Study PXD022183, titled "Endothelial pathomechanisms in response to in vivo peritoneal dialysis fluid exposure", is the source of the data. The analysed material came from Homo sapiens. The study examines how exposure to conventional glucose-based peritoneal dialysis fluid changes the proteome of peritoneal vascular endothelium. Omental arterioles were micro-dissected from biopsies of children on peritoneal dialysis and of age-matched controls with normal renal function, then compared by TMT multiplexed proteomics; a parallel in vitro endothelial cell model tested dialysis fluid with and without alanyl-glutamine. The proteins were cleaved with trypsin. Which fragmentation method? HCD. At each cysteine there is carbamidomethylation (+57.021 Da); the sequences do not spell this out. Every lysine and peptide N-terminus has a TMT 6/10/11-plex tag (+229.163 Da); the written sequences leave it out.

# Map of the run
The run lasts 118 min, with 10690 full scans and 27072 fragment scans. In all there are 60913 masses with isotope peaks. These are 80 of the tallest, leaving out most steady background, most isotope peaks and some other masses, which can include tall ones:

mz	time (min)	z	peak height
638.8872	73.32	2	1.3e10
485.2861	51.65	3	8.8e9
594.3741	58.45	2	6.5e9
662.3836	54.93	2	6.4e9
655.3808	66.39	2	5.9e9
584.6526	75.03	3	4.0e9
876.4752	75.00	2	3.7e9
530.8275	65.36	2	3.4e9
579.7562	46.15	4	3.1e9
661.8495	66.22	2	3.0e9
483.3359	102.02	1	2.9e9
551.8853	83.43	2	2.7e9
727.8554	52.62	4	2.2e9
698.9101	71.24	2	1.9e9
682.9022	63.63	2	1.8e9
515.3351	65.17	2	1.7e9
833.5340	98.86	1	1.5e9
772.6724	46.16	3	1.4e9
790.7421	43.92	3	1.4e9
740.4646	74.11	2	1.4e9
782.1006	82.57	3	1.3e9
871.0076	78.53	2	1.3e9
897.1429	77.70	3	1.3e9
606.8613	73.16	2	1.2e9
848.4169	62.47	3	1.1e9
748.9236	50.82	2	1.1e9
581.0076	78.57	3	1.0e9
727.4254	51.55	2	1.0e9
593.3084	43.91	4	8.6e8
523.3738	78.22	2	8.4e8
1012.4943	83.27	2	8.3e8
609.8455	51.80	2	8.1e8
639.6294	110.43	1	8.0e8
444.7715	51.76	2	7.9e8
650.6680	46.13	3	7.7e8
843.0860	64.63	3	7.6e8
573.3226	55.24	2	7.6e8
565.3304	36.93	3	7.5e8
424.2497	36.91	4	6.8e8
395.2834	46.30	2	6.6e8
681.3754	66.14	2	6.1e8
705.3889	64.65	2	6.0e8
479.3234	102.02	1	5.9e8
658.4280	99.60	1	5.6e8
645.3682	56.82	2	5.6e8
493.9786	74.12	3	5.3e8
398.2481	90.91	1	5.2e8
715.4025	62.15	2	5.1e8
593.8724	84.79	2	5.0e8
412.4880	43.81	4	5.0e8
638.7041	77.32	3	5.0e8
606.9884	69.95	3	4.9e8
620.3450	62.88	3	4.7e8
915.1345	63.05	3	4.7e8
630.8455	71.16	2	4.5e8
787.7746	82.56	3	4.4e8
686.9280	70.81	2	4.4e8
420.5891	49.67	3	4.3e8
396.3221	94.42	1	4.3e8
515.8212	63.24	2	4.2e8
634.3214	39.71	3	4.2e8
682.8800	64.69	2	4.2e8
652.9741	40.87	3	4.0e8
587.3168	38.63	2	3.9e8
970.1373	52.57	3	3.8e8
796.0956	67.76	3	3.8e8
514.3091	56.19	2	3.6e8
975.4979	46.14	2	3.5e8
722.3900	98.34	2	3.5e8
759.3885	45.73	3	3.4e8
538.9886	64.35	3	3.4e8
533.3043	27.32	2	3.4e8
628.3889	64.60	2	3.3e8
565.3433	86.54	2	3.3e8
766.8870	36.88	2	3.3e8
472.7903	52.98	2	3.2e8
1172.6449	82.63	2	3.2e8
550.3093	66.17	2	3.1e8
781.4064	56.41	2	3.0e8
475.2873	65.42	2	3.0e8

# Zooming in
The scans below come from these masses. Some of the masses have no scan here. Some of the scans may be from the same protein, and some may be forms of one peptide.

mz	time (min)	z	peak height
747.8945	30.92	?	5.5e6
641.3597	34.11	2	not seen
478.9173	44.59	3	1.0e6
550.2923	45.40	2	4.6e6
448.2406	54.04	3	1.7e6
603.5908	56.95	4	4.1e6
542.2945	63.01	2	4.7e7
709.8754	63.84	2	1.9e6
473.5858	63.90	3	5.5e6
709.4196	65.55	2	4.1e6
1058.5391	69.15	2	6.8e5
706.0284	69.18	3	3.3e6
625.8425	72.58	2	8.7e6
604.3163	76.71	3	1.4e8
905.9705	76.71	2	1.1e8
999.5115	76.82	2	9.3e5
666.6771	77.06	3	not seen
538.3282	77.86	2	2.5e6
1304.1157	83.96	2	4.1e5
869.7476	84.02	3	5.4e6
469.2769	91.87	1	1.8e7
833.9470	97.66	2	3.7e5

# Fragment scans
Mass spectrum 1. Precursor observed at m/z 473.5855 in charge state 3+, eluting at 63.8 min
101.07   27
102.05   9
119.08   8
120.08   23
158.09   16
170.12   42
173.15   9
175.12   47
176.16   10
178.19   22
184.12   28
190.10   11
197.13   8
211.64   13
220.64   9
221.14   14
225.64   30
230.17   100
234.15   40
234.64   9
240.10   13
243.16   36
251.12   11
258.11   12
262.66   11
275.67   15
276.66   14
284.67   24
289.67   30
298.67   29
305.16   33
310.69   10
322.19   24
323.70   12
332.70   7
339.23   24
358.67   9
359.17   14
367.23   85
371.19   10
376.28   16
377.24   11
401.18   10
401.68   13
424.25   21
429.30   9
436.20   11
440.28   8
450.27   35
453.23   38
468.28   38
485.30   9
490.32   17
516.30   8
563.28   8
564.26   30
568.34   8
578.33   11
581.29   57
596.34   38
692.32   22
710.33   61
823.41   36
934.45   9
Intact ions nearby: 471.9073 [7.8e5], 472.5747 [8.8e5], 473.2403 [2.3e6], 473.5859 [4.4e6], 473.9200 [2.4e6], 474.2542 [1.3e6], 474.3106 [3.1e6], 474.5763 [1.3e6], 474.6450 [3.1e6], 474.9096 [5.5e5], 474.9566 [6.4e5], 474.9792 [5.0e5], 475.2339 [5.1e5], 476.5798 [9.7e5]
Peak annotations: 175.12 = y1 +R, 322.19 = y2 +F, 453.23 = y3 +M, 581.29 = y4 +Q, 710.33 = y5 +E, 823.41 = y6 +L, 367.23 = b1 +H, 184.12 = b1^2, 468.28 = b2 +T, 234.64 = b2^2, 596.34 = b3 +Q, 298.67 = b3^2, 158.09 = y1-NH3, 305.16 = y2-NH3, 436.20 = y3-NH3, 563.28 = y4-H2O, 564.26 = y4-NH3, 692.32 = y5-H2O, 934.45 = y7-NH3, 450.27 = b2-H2O, 225.64 = b2-H2O^2, 578.33 = b3-H2O, 289.67 = b3-H2O^2, 339.23 = a1, 440.28 = a2, 568.34 = a3, 240.10 = int EQ-H2O, 258.11 = int EQ, 371.19 = int QLE, 101.07 = imm(Q), 102.05 = imm(E), 120.08 = imm(F), 230.17 = tag ion
Shortlist:
1. HTQLEQMFR (near certain, 99%)
Protein: Ribosome maturation protein SBDS (SBDS, Q9Y3A5)

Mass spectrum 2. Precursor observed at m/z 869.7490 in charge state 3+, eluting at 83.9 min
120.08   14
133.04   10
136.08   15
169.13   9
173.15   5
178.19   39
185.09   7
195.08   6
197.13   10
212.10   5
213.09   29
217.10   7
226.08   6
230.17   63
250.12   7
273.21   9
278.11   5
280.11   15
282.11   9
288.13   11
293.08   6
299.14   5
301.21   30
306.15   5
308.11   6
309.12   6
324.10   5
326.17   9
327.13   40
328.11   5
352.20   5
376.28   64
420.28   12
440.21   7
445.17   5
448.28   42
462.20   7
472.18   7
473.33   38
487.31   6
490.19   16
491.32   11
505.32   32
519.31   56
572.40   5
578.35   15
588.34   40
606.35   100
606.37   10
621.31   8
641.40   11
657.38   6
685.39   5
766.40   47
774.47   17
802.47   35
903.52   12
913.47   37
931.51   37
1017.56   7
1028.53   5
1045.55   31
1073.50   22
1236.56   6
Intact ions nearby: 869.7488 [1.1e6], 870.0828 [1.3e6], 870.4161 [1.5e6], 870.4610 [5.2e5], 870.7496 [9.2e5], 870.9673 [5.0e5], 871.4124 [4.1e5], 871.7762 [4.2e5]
Peak annotations: 376.28 = y1 +K, 505.32 = y2 +E, 766.40 = y4 +CT, 913.47 = y5 +F, 1073.50 = y6 +C, 1236.56 = y7 +Y, 301.21 = b1 +A, 448.28 = b2 +F, 519.31 = b3 +A, 606.35 = b4 +S, 802.47 = b6 +PV, 931.51 = b7 +E, 1045.55 = b8 +N, 487.31 = y2-H2O, 588.34 = b4-H2O, 685.39 = b5-H2O, 1028.53 = b8-NH3, 273.21 = a1, 420.28 = a2, 491.32 = a3, 578.35 = a4, 774.47 = a6, 903.52 = a7, 1017.56 = a8, 169.13 = int PV-CO, 185.09 = int SP, 197.13 = int PV, 212.10 = int NP, 213.09 = int PD, 250.12 = int NY-CO, 278.11 = int NY, 280.11 = int CF-CO, 288.13 = int FAS-H2O, 306.15 = int FAS, 308.11 = int CF, 324.10 = int YC, 326.17 = int PVE, 327.13 = int NPD, 440.21 = int PVEN, 490.19 = int PDNY, 120.08 = imm(F), 133.04 = imm(C(cam)), 136.08 = imm(Y), 230.17 = tag ion
Shortlist:
1. AFASPVENPDNYCFCTEK (near certain, 99%)
Protein: Platelet glycoprotein 4 (CD36, P16671)

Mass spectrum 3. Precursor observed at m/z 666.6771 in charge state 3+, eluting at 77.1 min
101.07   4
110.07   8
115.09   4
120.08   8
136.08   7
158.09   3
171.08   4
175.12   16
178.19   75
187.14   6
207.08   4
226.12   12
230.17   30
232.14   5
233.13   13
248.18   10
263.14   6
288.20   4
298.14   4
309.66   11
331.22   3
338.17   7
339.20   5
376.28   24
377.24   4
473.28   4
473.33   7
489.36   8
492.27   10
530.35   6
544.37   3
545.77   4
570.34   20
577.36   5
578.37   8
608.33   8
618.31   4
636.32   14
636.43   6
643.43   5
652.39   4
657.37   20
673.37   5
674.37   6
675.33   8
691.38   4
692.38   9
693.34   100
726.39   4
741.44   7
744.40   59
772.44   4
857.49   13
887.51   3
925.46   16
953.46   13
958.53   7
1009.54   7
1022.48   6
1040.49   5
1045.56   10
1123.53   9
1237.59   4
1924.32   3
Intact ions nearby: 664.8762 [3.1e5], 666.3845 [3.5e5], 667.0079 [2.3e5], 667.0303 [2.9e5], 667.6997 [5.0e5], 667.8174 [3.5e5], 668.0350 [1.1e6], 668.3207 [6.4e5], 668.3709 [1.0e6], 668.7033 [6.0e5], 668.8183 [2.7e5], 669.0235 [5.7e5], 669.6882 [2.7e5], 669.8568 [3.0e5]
Peak annotations: 175.12 = y1 +R, 232.14 = y2 +G, 473.28 = y4 +QL, 570.34 = y5 +P, 657.37 = y6 +S, 744.40 = y7 +S, 857.49 = y8 +L, 958.53 = y9 +T, 1045.56 = y10 +S, 377.24 = b1 +F, 492.27 = b2 +D, 636.32 = b4 +GS, 693.34 = b5 +G, 953.46 = b7 +PY, 1040.49 = b8 +S, 158.09 = y1-NH3, 726.39 = y7-H2O, 618.31 = b4-H2O, 675.33 = b5-H2O, 1022.48 = b8-H2O, 1123.53 = b9-H2O, 608.33 = a4, 925.46 = a7, 226.12 = int PQ, 339.20 = int PQL, 101.07 = imm(Q), 120.08 = imm(F), 136.08 = imm(Y), 230.17 = tag ion
Shortlist:
1. FDGSGPYSTLSSPQLGR (near certain, 99%)
Protein: Deoxyribonuclease-1-like 1 (DNASE1L1, P49184)

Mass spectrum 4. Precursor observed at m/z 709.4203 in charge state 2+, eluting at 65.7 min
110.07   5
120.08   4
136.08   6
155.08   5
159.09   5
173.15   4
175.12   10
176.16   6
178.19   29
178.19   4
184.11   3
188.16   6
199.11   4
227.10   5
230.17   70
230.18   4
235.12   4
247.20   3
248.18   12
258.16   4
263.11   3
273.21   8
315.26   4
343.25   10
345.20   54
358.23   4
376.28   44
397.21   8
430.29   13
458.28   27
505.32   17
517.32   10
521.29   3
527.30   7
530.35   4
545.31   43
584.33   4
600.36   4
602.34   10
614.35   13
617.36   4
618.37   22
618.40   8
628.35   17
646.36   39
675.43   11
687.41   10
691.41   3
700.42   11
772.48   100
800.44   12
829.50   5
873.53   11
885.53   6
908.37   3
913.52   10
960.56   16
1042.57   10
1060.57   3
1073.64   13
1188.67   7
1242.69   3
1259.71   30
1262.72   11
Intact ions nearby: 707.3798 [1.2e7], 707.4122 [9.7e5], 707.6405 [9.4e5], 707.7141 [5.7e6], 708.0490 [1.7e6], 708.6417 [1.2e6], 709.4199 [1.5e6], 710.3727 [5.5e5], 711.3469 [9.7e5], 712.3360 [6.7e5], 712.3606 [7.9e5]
Peak annotations: 376.28 = y1 +K, 505.32 = y2 +E, 618.40 = y3 +L, 675.43 = y4 +G, 772.48 = y5 +P, 873.53 = y6 +T, 960.56 = y7 +S, 1073.64 = y8 +L, 345.20 = b1 +D, 458.28 = b2 +L, 545.31 = b3 +S, 646.36 = b4 +T, 800.44 = b6 +PG, 913.52 = b7 +L, 1042.57 = b8 +E, 527.30 = b3-H2O, 628.35 = b4-H2O, 430.29 = a2, 517.32 = a3, 618.37 = a4, 885.53 = a7, 700.42 = p-H2O^2, 155.08 = int PG, 199.11 = int TP, 397.21 = int PGLE, 230.17 = tag ion
Shortlist:
1. DLSTPGLEK (near certain, 99%)
Protein: Microtubule-associated protein 1B (MAP1B, P46821)

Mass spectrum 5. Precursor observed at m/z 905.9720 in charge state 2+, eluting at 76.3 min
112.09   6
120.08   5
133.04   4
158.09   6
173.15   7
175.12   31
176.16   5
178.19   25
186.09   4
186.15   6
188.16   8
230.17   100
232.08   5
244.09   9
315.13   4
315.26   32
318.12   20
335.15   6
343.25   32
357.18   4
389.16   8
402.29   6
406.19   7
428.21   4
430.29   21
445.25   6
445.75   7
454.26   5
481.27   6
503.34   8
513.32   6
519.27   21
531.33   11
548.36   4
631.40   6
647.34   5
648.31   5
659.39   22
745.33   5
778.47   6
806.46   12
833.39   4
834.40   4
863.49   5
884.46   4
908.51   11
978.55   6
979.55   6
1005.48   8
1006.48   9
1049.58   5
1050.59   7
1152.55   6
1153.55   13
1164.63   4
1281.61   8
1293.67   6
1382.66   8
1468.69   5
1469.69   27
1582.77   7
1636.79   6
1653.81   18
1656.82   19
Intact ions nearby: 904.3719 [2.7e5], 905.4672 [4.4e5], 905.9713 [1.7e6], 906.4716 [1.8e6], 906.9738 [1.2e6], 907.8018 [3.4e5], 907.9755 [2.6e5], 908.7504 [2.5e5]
Peak annotations: 175.12 = y1 +R, 335.15 = y2 +C, 406.19 = y3 +A, 519.27 = y4 +L, 648.31 = y5 +E, 833.39 = y7 +AN, 1005.48 = y9 +TA, 1152.55 = y10 +F, 1468.69 = y13 +STQ, 343.25 = b1 +L, 430.29 = b2 +S, 531.33 = b3 +T, 659.39 = b4 +Q, 806.46 = b5 +F, 978.55 = b7 +TA, 1049.58 = b8 +A, 158.09 = y1-NH3, 318.12 = y2-NH3, 389.16 = y3-NH3, 745.33 = y6-NH3, 513.32 = b3-H2O, 315.26 = a1, 402.29 = a2, 503.34 = a3, 631.40 = a4, 778.47 = a5, 186.09 = int AN, 232.08 = int AC, 244.09 = int NE, 315.13 = int ANE, 357.18 = int NEL, 428.21 = int ANEL, 112.09 = imm(R-NH3), 120.08 = imm(F), 133.04 = imm(C(cam)), 230.17 = tag ion, 834.40 = y7 iso1, 979.55 = b7 iso1, 1006.48 = y9 iso1
Shortlist:
1. LSTQFTAANELACR (near certain, 99%)
Protein: Perilipin-1 (PLIN1, O60240)

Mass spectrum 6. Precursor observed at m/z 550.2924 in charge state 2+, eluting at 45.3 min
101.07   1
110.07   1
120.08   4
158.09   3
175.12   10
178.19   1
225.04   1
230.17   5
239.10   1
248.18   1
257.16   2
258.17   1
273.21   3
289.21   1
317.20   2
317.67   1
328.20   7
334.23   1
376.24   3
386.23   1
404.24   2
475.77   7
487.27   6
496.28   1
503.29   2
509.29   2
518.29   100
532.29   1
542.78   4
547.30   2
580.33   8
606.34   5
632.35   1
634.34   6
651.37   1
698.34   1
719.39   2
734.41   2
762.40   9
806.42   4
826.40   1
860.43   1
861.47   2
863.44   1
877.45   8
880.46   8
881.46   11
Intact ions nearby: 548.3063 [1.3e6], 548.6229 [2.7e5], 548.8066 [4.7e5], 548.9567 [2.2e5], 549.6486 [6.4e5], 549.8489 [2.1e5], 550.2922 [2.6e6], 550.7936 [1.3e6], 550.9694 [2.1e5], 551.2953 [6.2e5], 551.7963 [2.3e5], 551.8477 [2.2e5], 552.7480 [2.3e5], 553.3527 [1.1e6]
Peak annotations: 175.12 = y1 +R, 317.20 = b1 +S, 404.24 = b2 +S, 698.34 = b4 +M(+15.99)F, 826.40 = b5 +Q, 158.09 = y1-NH3, 257.16 = y2-NH3, 532.29 = y4-NH3, 632.35 = y5-CH4SO, 719.39 = y6-CH4SO, 386.23 = b2-H2O, 487.27 = b3-CH4SO, 634.34 = b4-CH4SO, 762.40 = b5-CH4SO, 861.47 = b6-CH4SO, 289.21 = a1, 376.24 = a2, 518.29 = p-CH4SO^2, 101.07 = imm(Q), 120.08 = imm(F), 230.17 = tag ion
Shortlist:
1. SSM(+15.99)FQVR (very likely, 90%)
Protein: Platelet glycoprotein 4 (CD36, P16671)

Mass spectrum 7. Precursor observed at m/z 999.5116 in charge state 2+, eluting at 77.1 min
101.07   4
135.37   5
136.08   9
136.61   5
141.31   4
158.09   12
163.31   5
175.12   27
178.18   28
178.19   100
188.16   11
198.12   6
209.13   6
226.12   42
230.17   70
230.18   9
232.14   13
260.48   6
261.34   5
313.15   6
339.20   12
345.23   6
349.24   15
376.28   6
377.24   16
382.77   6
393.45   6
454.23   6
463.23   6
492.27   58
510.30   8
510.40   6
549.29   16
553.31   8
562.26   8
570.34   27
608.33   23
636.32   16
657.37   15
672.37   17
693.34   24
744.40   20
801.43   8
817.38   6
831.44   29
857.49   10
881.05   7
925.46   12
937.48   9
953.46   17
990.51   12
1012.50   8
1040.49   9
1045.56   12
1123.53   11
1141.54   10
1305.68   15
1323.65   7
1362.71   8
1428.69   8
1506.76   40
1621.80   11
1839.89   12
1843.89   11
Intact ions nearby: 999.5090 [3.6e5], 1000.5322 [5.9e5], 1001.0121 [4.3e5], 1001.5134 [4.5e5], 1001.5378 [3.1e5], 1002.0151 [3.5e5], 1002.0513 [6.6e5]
Same neutral mass as scan 3, in a different charge state and at about the same time. Recurring here: scan 3's b8, y1, y2, y5, y6, y7, y8 and y10.
Peak annotations: 175.12 = y1 +R, 232.14 = y2 +G, 345.23 = y3 +L, 570.34 = y5 +PQ, 657.37 = y6 +S, 744.40 = y7 +S, 857.49 = y8 +L, 1045.56 = y10 +ST, 1305.68 = y12 +PY, 1362.71 = y13 +G, 1506.76 = y15 +GS, 1621.80 = y16 +D, 377.24 = b1 +F, 492.27 = b2 +D, 549.29 = b3 +G, 636.32 = b4 +S, 693.34 = b5 +G, 953.46 = b7 +PY, 1040.49 = b8 +S, 1141.54 = b9 +T, 1428.69 = b12 +LSS, 158.09 = y1-NH3, 553.31 = y5-NH3, 1123.53 = b9-H2O, 1323.65 = b11-H2O, 349.24 = a1, 608.33 = a4, 925.46 = a7, 1012.50 = a8, 990.51 = p-H2O^2, 198.12 = int PQ-CO, 226.12 = int PQ, 313.15 = int SPQ, 339.20 = int PQL, 101.07 = imm(Q), 136.08 = imm(Y), 230.17 = tag ion
Shortlist:
1. FDGSGPYSTLSSPQLGR (near certain, 99%)
Protein: Deoxyribonuclease-1-like 1 (DNASE1L1, P49184)

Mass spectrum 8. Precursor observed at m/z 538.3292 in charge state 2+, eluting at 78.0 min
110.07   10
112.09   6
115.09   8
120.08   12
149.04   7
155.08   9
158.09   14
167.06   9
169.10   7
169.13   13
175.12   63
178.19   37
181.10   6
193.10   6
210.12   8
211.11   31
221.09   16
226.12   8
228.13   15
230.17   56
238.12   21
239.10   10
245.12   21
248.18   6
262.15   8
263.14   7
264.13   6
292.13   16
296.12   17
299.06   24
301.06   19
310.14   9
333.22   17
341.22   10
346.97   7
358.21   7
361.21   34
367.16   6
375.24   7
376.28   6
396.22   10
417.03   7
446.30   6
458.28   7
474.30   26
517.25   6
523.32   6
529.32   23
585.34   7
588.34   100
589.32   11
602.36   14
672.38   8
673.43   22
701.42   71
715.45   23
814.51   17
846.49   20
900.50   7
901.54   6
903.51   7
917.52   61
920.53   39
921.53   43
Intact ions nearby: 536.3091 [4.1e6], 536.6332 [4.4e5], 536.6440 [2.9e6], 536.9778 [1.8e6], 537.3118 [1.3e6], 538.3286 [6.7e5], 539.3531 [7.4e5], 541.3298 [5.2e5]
Peak annotations: 175.12 = y1 +R, 262.15 = y2 +S, 375.24 = y3 +I, 602.36 = y5 +NI, 715.45 = y6 +I, 361.21 = b1 +M, 474.30 = b2 +I, 588.34 = b3 +N, 701.42 = b4 +I, 814.51 = b5 +I, 901.54 = b6 +S, 158.09 = y1-NH3, 245.12 = y2-NH3, 358.21 = y3-NH3, 585.34 = y5-NH3, 333.22 = a1, 446.30 = a2, 673.43 = a4, 529.32 = p-H2O^2, 228.13 = int IN, 341.22 = int INI, 112.09 = imm(R-NH3), 230.17 = tag ion
Shortlist:
1. MINIISR (near certain, 99%)
Protein: Arginine--tRNA ligase, cytoplasmic (RARS1, P54136)

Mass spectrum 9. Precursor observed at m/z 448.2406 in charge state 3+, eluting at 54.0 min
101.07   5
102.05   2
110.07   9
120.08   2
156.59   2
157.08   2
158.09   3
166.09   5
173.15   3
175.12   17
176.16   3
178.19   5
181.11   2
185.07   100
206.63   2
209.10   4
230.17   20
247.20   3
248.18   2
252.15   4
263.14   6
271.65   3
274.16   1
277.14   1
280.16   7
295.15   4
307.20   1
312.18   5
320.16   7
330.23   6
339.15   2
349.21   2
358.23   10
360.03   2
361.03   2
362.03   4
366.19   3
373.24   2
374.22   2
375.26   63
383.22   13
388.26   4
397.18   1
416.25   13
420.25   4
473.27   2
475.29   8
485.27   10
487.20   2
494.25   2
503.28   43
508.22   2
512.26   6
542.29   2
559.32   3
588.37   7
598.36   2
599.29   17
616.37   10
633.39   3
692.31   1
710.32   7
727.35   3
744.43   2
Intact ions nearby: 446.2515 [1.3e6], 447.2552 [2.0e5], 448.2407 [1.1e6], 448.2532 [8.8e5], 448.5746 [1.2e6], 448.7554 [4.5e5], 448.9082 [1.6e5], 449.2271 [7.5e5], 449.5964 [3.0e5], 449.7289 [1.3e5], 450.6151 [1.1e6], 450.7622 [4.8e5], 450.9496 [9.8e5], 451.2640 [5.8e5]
Peak annotations: 175.12 = y1 +R, 312.18 = y2 +H, 156.59 = y2^2, 383.22 = y3 +A, 512.26 = y4 +E, 599.29 = y5 +S, 727.35 = y6 +Q, 416.25 = b1 +W, 503.28 = b2 +S, 616.37 = b3 +L, 744.43 = b4 +Q, 158.09 = y1-NH3, 295.15 = y2-NH3, 366.19 = y3-NH3, 494.25 = y4-H2O, 710.32 = y6-NH3, 485.27 = b2-H2O, 598.36 = b3-H2O, 388.26 = a1, 475.29 = a2, 588.37 = a3, 101.07 = imm(Q), 102.05 = imm(E), 110.07 = imm(H), 230.17 = tag ion
Shortlist:
1. WSLQSEAHR (near certain, 99%)
Protein: Fascin (FSCN1, Q16658)

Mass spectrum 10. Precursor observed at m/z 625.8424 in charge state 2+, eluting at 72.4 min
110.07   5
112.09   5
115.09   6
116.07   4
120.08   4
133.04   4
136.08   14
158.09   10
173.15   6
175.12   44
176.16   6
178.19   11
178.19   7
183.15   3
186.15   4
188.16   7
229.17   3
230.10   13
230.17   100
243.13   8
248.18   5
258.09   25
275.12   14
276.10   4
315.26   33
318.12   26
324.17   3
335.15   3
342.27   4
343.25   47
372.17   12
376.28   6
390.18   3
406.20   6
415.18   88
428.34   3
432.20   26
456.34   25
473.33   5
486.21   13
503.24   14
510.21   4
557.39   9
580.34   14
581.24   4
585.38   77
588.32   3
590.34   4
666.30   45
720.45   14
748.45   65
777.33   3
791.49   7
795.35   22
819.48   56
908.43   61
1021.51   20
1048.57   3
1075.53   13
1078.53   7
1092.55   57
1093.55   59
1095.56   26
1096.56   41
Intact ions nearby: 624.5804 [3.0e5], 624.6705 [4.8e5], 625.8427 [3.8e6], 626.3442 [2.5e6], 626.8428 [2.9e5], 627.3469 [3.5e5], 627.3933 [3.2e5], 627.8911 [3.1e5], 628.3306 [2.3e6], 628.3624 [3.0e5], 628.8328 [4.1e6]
Peak annotations: 175.12 = y1 +R, 335.15 = y2 +C, 432.20 = y3 +P, 503.24 = y4 +A, 666.30 = y5 +Y, 795.35 = y6 +E, 908.43 = y7 +L, 343.25 = b1 +I, 456.34 = b2 +L, 585.38 = b3 +E, 748.45 = b4 +Y, 819.48 = b5 +A, 158.09 = y1-NH3, 318.12 = y2-NH3, 415.18 = y3-NH3, 486.21 = y4-NH3, 777.33 = y6-H2O, 315.26 = a1, 428.34 = a2, 557.39 = a3, 720.45 = a4, 791.49 = a5, 230.10 = int PC-CO, 243.13 = int LE, 258.09 = int PC, 406.20 = int LEY, 112.09 = imm(R-NH3), 133.04 = imm(C(cam)), 136.08 = imm(Y), 230.17 = tag ion
Shortlist:
1. ILEYAPCR (near certain, 99%)
Protein: Integrin alpha-5 (ITGA5, P08648)

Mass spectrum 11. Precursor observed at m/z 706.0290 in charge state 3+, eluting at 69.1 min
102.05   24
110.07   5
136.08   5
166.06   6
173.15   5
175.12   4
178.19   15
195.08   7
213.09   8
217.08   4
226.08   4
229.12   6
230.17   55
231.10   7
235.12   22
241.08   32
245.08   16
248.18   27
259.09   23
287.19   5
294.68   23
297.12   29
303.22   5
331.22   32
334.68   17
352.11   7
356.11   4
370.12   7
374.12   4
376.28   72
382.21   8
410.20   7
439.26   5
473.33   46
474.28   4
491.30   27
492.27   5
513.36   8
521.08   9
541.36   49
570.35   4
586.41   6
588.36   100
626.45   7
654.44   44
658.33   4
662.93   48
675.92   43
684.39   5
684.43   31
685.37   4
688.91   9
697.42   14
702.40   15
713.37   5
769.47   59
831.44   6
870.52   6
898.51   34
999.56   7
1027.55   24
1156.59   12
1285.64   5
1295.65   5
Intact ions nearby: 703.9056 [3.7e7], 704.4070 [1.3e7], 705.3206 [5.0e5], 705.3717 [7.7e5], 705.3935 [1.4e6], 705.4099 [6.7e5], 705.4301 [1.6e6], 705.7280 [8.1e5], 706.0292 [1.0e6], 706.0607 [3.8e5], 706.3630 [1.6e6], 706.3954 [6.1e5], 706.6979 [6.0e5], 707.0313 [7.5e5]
Peak annotations: 376.28 = y1 +K, 491.30 = y2 +D, 588.36 = y3 +P, 294.68 = y3^2, 702.40 = y4 +N, 831.44 = y5 +E, 331.22 = b1 +T, 541.36 = b3 +PL, 654.44 = b4 +L, 769.47 = b5 +D, 898.51 = b6 +E, 1027.55 = b7 +E, 1156.59 = b8 +E, 1285.64 = b9 +E, 474.28 = y2-NH3, 570.35 = y3-H2O, 684.39 = y4-H2O, 685.37 = y4-NH3, 303.22 = a1, 513.36 = a3, 626.45 = a4, 870.52 = a6, 999.56 = a7, 213.09 = int PD, 217.08 = int DE-CO, 229.12 = int LD, 231.10 = int EE-CO, 241.08 = int EE-H2O, 245.08 = int DE, 259.09 = int EE, 356.11 = int DEE-H2O, 374.12 = int DEE, 439.26 = int PLLD, 102.05 = imm(E), 230.17 = tag ion
Shortlist:
1. TPLLDEEEEENPDK (near certain, 99%)
Protein: Plasma membrane calcium-transporting ATPase 4 (ATP2B4, P23634)

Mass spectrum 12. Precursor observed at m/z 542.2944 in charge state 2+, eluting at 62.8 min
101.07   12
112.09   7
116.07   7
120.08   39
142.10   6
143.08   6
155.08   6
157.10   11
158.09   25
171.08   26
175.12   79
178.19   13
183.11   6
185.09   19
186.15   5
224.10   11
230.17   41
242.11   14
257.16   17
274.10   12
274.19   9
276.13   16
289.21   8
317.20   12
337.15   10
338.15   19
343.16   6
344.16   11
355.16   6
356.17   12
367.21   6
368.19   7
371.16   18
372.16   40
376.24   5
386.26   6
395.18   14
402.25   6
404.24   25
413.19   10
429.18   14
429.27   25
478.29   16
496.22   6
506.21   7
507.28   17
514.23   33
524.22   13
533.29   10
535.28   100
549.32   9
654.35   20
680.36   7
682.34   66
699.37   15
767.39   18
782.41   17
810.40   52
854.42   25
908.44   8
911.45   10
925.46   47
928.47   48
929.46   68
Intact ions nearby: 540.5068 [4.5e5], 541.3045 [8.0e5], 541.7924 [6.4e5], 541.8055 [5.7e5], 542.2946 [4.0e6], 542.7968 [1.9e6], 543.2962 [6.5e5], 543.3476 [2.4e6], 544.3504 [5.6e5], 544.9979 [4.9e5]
Relative to scan 6, the neutral mass is about 16.00 Da lighter. Recurring here: that scan's b1, b2 and y1. Moved by the same mass: that scan's b4 to 682.34, b5 to 810.40.
Peak annotations: 175.12 = y1 +R, 274.19 = y2 +V, 402.25 = y3 +Q, 549.32 = y4 +F, 680.36 = y5 +M, 767.39 = y6 +S, 317.20 = b1 +S, 404.24 = b2 +S, 535.28 = b3 +M, 682.34 = b4 +F, 810.40 = b5 +Q, 158.09 = y1-NH3, 257.16 = y2-NH3, 289.21 = a1, 376.24 = a2, 507.28 = a3, 654.35 = a4, 782.41 = a5, 533.29 = p-H2O^2, 276.13 = int FQ, 101.07 = imm(Q), 112.09 = imm(R-NH3), 120.08 = imm(F), 230.17 = tag ion
Shortlist:
1. SSMFQVR (near certain, 99%)
Protein: Platelet glycoprotein 4 (CD36, P16671)

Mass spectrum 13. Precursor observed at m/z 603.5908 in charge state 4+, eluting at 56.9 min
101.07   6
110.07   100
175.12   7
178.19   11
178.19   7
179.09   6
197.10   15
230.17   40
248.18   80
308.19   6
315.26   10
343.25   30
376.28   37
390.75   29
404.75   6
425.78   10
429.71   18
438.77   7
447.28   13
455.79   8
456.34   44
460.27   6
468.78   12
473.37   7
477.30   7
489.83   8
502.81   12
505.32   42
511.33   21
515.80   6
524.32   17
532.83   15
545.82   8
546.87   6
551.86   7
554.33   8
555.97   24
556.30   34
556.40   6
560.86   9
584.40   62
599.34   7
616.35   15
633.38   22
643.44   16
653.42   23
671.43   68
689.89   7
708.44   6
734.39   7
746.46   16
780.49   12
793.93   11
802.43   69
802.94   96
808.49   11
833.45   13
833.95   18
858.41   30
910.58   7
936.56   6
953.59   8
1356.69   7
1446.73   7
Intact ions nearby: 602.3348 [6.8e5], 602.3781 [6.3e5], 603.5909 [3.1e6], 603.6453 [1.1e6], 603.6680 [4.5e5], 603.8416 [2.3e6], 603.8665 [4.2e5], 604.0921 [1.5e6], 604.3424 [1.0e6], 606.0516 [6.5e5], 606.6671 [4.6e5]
Peak annotations: none
Shortlist: no confident match

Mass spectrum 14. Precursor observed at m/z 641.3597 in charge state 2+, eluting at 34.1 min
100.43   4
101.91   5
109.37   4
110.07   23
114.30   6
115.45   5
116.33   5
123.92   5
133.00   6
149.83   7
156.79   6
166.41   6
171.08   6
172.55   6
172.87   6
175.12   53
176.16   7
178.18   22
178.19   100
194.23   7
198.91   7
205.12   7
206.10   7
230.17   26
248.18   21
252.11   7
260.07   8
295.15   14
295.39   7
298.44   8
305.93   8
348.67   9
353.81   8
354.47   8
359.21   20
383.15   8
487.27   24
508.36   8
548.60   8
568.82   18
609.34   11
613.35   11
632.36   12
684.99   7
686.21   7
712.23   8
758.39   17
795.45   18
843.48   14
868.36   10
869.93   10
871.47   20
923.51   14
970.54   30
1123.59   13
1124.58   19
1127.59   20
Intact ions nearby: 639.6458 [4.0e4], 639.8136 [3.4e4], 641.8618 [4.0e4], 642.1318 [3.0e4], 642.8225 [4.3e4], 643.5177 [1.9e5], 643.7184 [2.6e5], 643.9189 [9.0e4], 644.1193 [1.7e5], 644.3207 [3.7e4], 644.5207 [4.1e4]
Peak annotations: 175.12 = y1 +R, 795.45 = y7, 923.51 = y8 +Q, 359.21 = b1 +E, 487.27 = b2 +Q, 758.39 = b5 +PSS, 871.47 = b6 +I, 970.54 = b7 +V, 295.15 = y2-NH3, 843.48 = a6, 632.36 = p-H2O^2, 110.07 = imm(H), 230.17 = tag ion
Shortlist:
1. EQPSSIVHR (near certain, 98%)
Protein: EGF-containing fibulin-like extracellular matrix protein 2 (EFEMP2, O95967)

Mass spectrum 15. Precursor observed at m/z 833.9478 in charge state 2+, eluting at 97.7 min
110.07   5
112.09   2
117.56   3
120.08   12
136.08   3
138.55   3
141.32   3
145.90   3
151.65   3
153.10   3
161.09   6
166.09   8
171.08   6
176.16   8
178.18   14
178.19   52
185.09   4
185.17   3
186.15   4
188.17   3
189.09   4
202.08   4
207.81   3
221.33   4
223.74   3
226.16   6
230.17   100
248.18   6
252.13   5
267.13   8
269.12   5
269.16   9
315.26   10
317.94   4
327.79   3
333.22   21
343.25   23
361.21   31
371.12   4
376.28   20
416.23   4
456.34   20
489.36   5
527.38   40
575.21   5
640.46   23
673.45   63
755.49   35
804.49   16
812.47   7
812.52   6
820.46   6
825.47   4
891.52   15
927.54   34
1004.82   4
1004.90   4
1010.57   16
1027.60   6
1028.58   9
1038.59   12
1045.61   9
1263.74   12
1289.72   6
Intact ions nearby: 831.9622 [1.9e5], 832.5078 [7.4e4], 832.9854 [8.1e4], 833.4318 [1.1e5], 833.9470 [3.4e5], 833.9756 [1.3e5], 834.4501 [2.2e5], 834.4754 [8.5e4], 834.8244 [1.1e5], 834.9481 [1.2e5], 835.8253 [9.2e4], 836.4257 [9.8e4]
Peak annotations: none
Shortlist: not identified

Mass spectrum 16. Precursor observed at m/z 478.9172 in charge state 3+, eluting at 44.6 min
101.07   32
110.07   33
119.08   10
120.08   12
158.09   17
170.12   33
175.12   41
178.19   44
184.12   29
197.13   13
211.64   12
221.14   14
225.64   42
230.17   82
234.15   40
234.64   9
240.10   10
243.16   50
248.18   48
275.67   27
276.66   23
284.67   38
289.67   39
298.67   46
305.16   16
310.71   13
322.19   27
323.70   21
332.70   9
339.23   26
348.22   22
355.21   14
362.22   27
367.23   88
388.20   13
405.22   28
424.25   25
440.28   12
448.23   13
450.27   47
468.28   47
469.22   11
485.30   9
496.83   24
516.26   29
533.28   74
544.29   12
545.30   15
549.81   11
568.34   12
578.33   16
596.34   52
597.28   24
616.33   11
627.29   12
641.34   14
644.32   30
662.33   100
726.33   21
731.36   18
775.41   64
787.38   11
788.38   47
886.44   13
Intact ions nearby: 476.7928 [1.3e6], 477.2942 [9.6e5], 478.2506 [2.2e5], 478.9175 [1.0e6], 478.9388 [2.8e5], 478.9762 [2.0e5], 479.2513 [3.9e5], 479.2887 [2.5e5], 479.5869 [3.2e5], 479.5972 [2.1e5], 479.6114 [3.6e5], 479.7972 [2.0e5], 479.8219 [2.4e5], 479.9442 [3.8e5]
Relative to scan 1, this peptide measures about 16.00 Da heavier. The peaks in common include that scan's b1, b1^2, b2, b2^2, b3, b3^2, y1 and y2. Shifted by that mass: that scan's y3 to 469.22, y4 to 597.28, y5 to 726.33.
Peak annotations: 175.12 = y1 +R, 322.19 = y2 +F, 469.22 = y3 +M(+15.99), 597.28 = y4 +Q, 726.33 = y5 +E, 367.23 = b1 +H, 184.12 = b1^2, 468.28 = b2 +T, 234.64 = b2^2, 596.34 = b3 +Q, 298.67 = b3^2, 355.21 = b4^2 +L, 158.09 = y1-NH3, 305.16 = y2-NH3, 405.22 = y3-CH4SO, 533.28 = y4-CH4SO, 662.33 = y5-CH4SO, 775.41 = y6-CH4SO, 450.27 = b2-H2O, 225.64 = b2-H2O^2, 578.33 = b3-H2O, 289.67 = b3-H2O^2, 339.23 = a1, 440.28 = a2, 568.34 = a3, 101.07 = imm(Q), 110.07 = imm(H), 120.08 = imm(F), 230.17 = tag ion
Shortlist:
1. HTQLEQM(+15.99)FR (near certain, 99%)
Protein: Ribosome maturation protein SBDS (SBDS, Q9Y3A5)

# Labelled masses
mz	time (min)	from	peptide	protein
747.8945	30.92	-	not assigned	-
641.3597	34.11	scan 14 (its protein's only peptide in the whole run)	EQPSSIVHR	EFEMP2 (rests on one peptide)
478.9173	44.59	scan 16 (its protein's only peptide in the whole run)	HTQLEQM(+15.99)FR	SBDS (rests on one peptide)
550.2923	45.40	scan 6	SSM(+15.99)FQVR	CD36
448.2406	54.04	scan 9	WSLQSEAHR	FSCN1
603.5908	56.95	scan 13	not assigned	-
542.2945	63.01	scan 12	SSMFQVR	CD36
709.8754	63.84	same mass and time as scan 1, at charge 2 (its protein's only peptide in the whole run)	HTQLEQMFR	SBDS (rests on one peptide)
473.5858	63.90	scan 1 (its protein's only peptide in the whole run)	HTQLEQMFR	SBDS (rests on one peptide)
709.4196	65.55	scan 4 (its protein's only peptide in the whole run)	DLSTPGLEK	MAP1B (rests on one peptide)
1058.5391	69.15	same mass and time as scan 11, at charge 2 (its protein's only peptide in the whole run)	TPLLDEEEEENPDK	ATP2B4 (rests on one peptide)
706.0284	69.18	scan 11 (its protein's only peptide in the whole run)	TPLLDEEEEENPDK	ATP2B4 (rests on one peptide)
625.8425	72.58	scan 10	ILEYAPCR	ITGA5
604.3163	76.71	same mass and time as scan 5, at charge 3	LSTQFTAANELACR	PLIN1
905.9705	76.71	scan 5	LSTQFTAANELACR	PLIN1
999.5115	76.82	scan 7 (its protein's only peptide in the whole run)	FDGSGPYSTLSSPQLGR	DNASE1L1 (rests on one peptide)
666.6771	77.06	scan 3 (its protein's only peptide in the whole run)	FDGSGPYSTLSSPQLGR	DNASE1L1 (rests on one peptide)
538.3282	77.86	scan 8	MINIISR	RARS1
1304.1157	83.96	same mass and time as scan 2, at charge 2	AFASPVENPDNYCFCTEK	CD36
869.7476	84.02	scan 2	AFASPVENPDNYCFCTEK	CD36
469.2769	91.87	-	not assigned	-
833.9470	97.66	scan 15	not assigned	-

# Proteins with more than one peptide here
- Scans 2, 6 and 12: 2 peptides of Platelet glycoprotein 4 (CD36, P16671). These scans cover residues 167-173 and 299-316 of its 472 residues.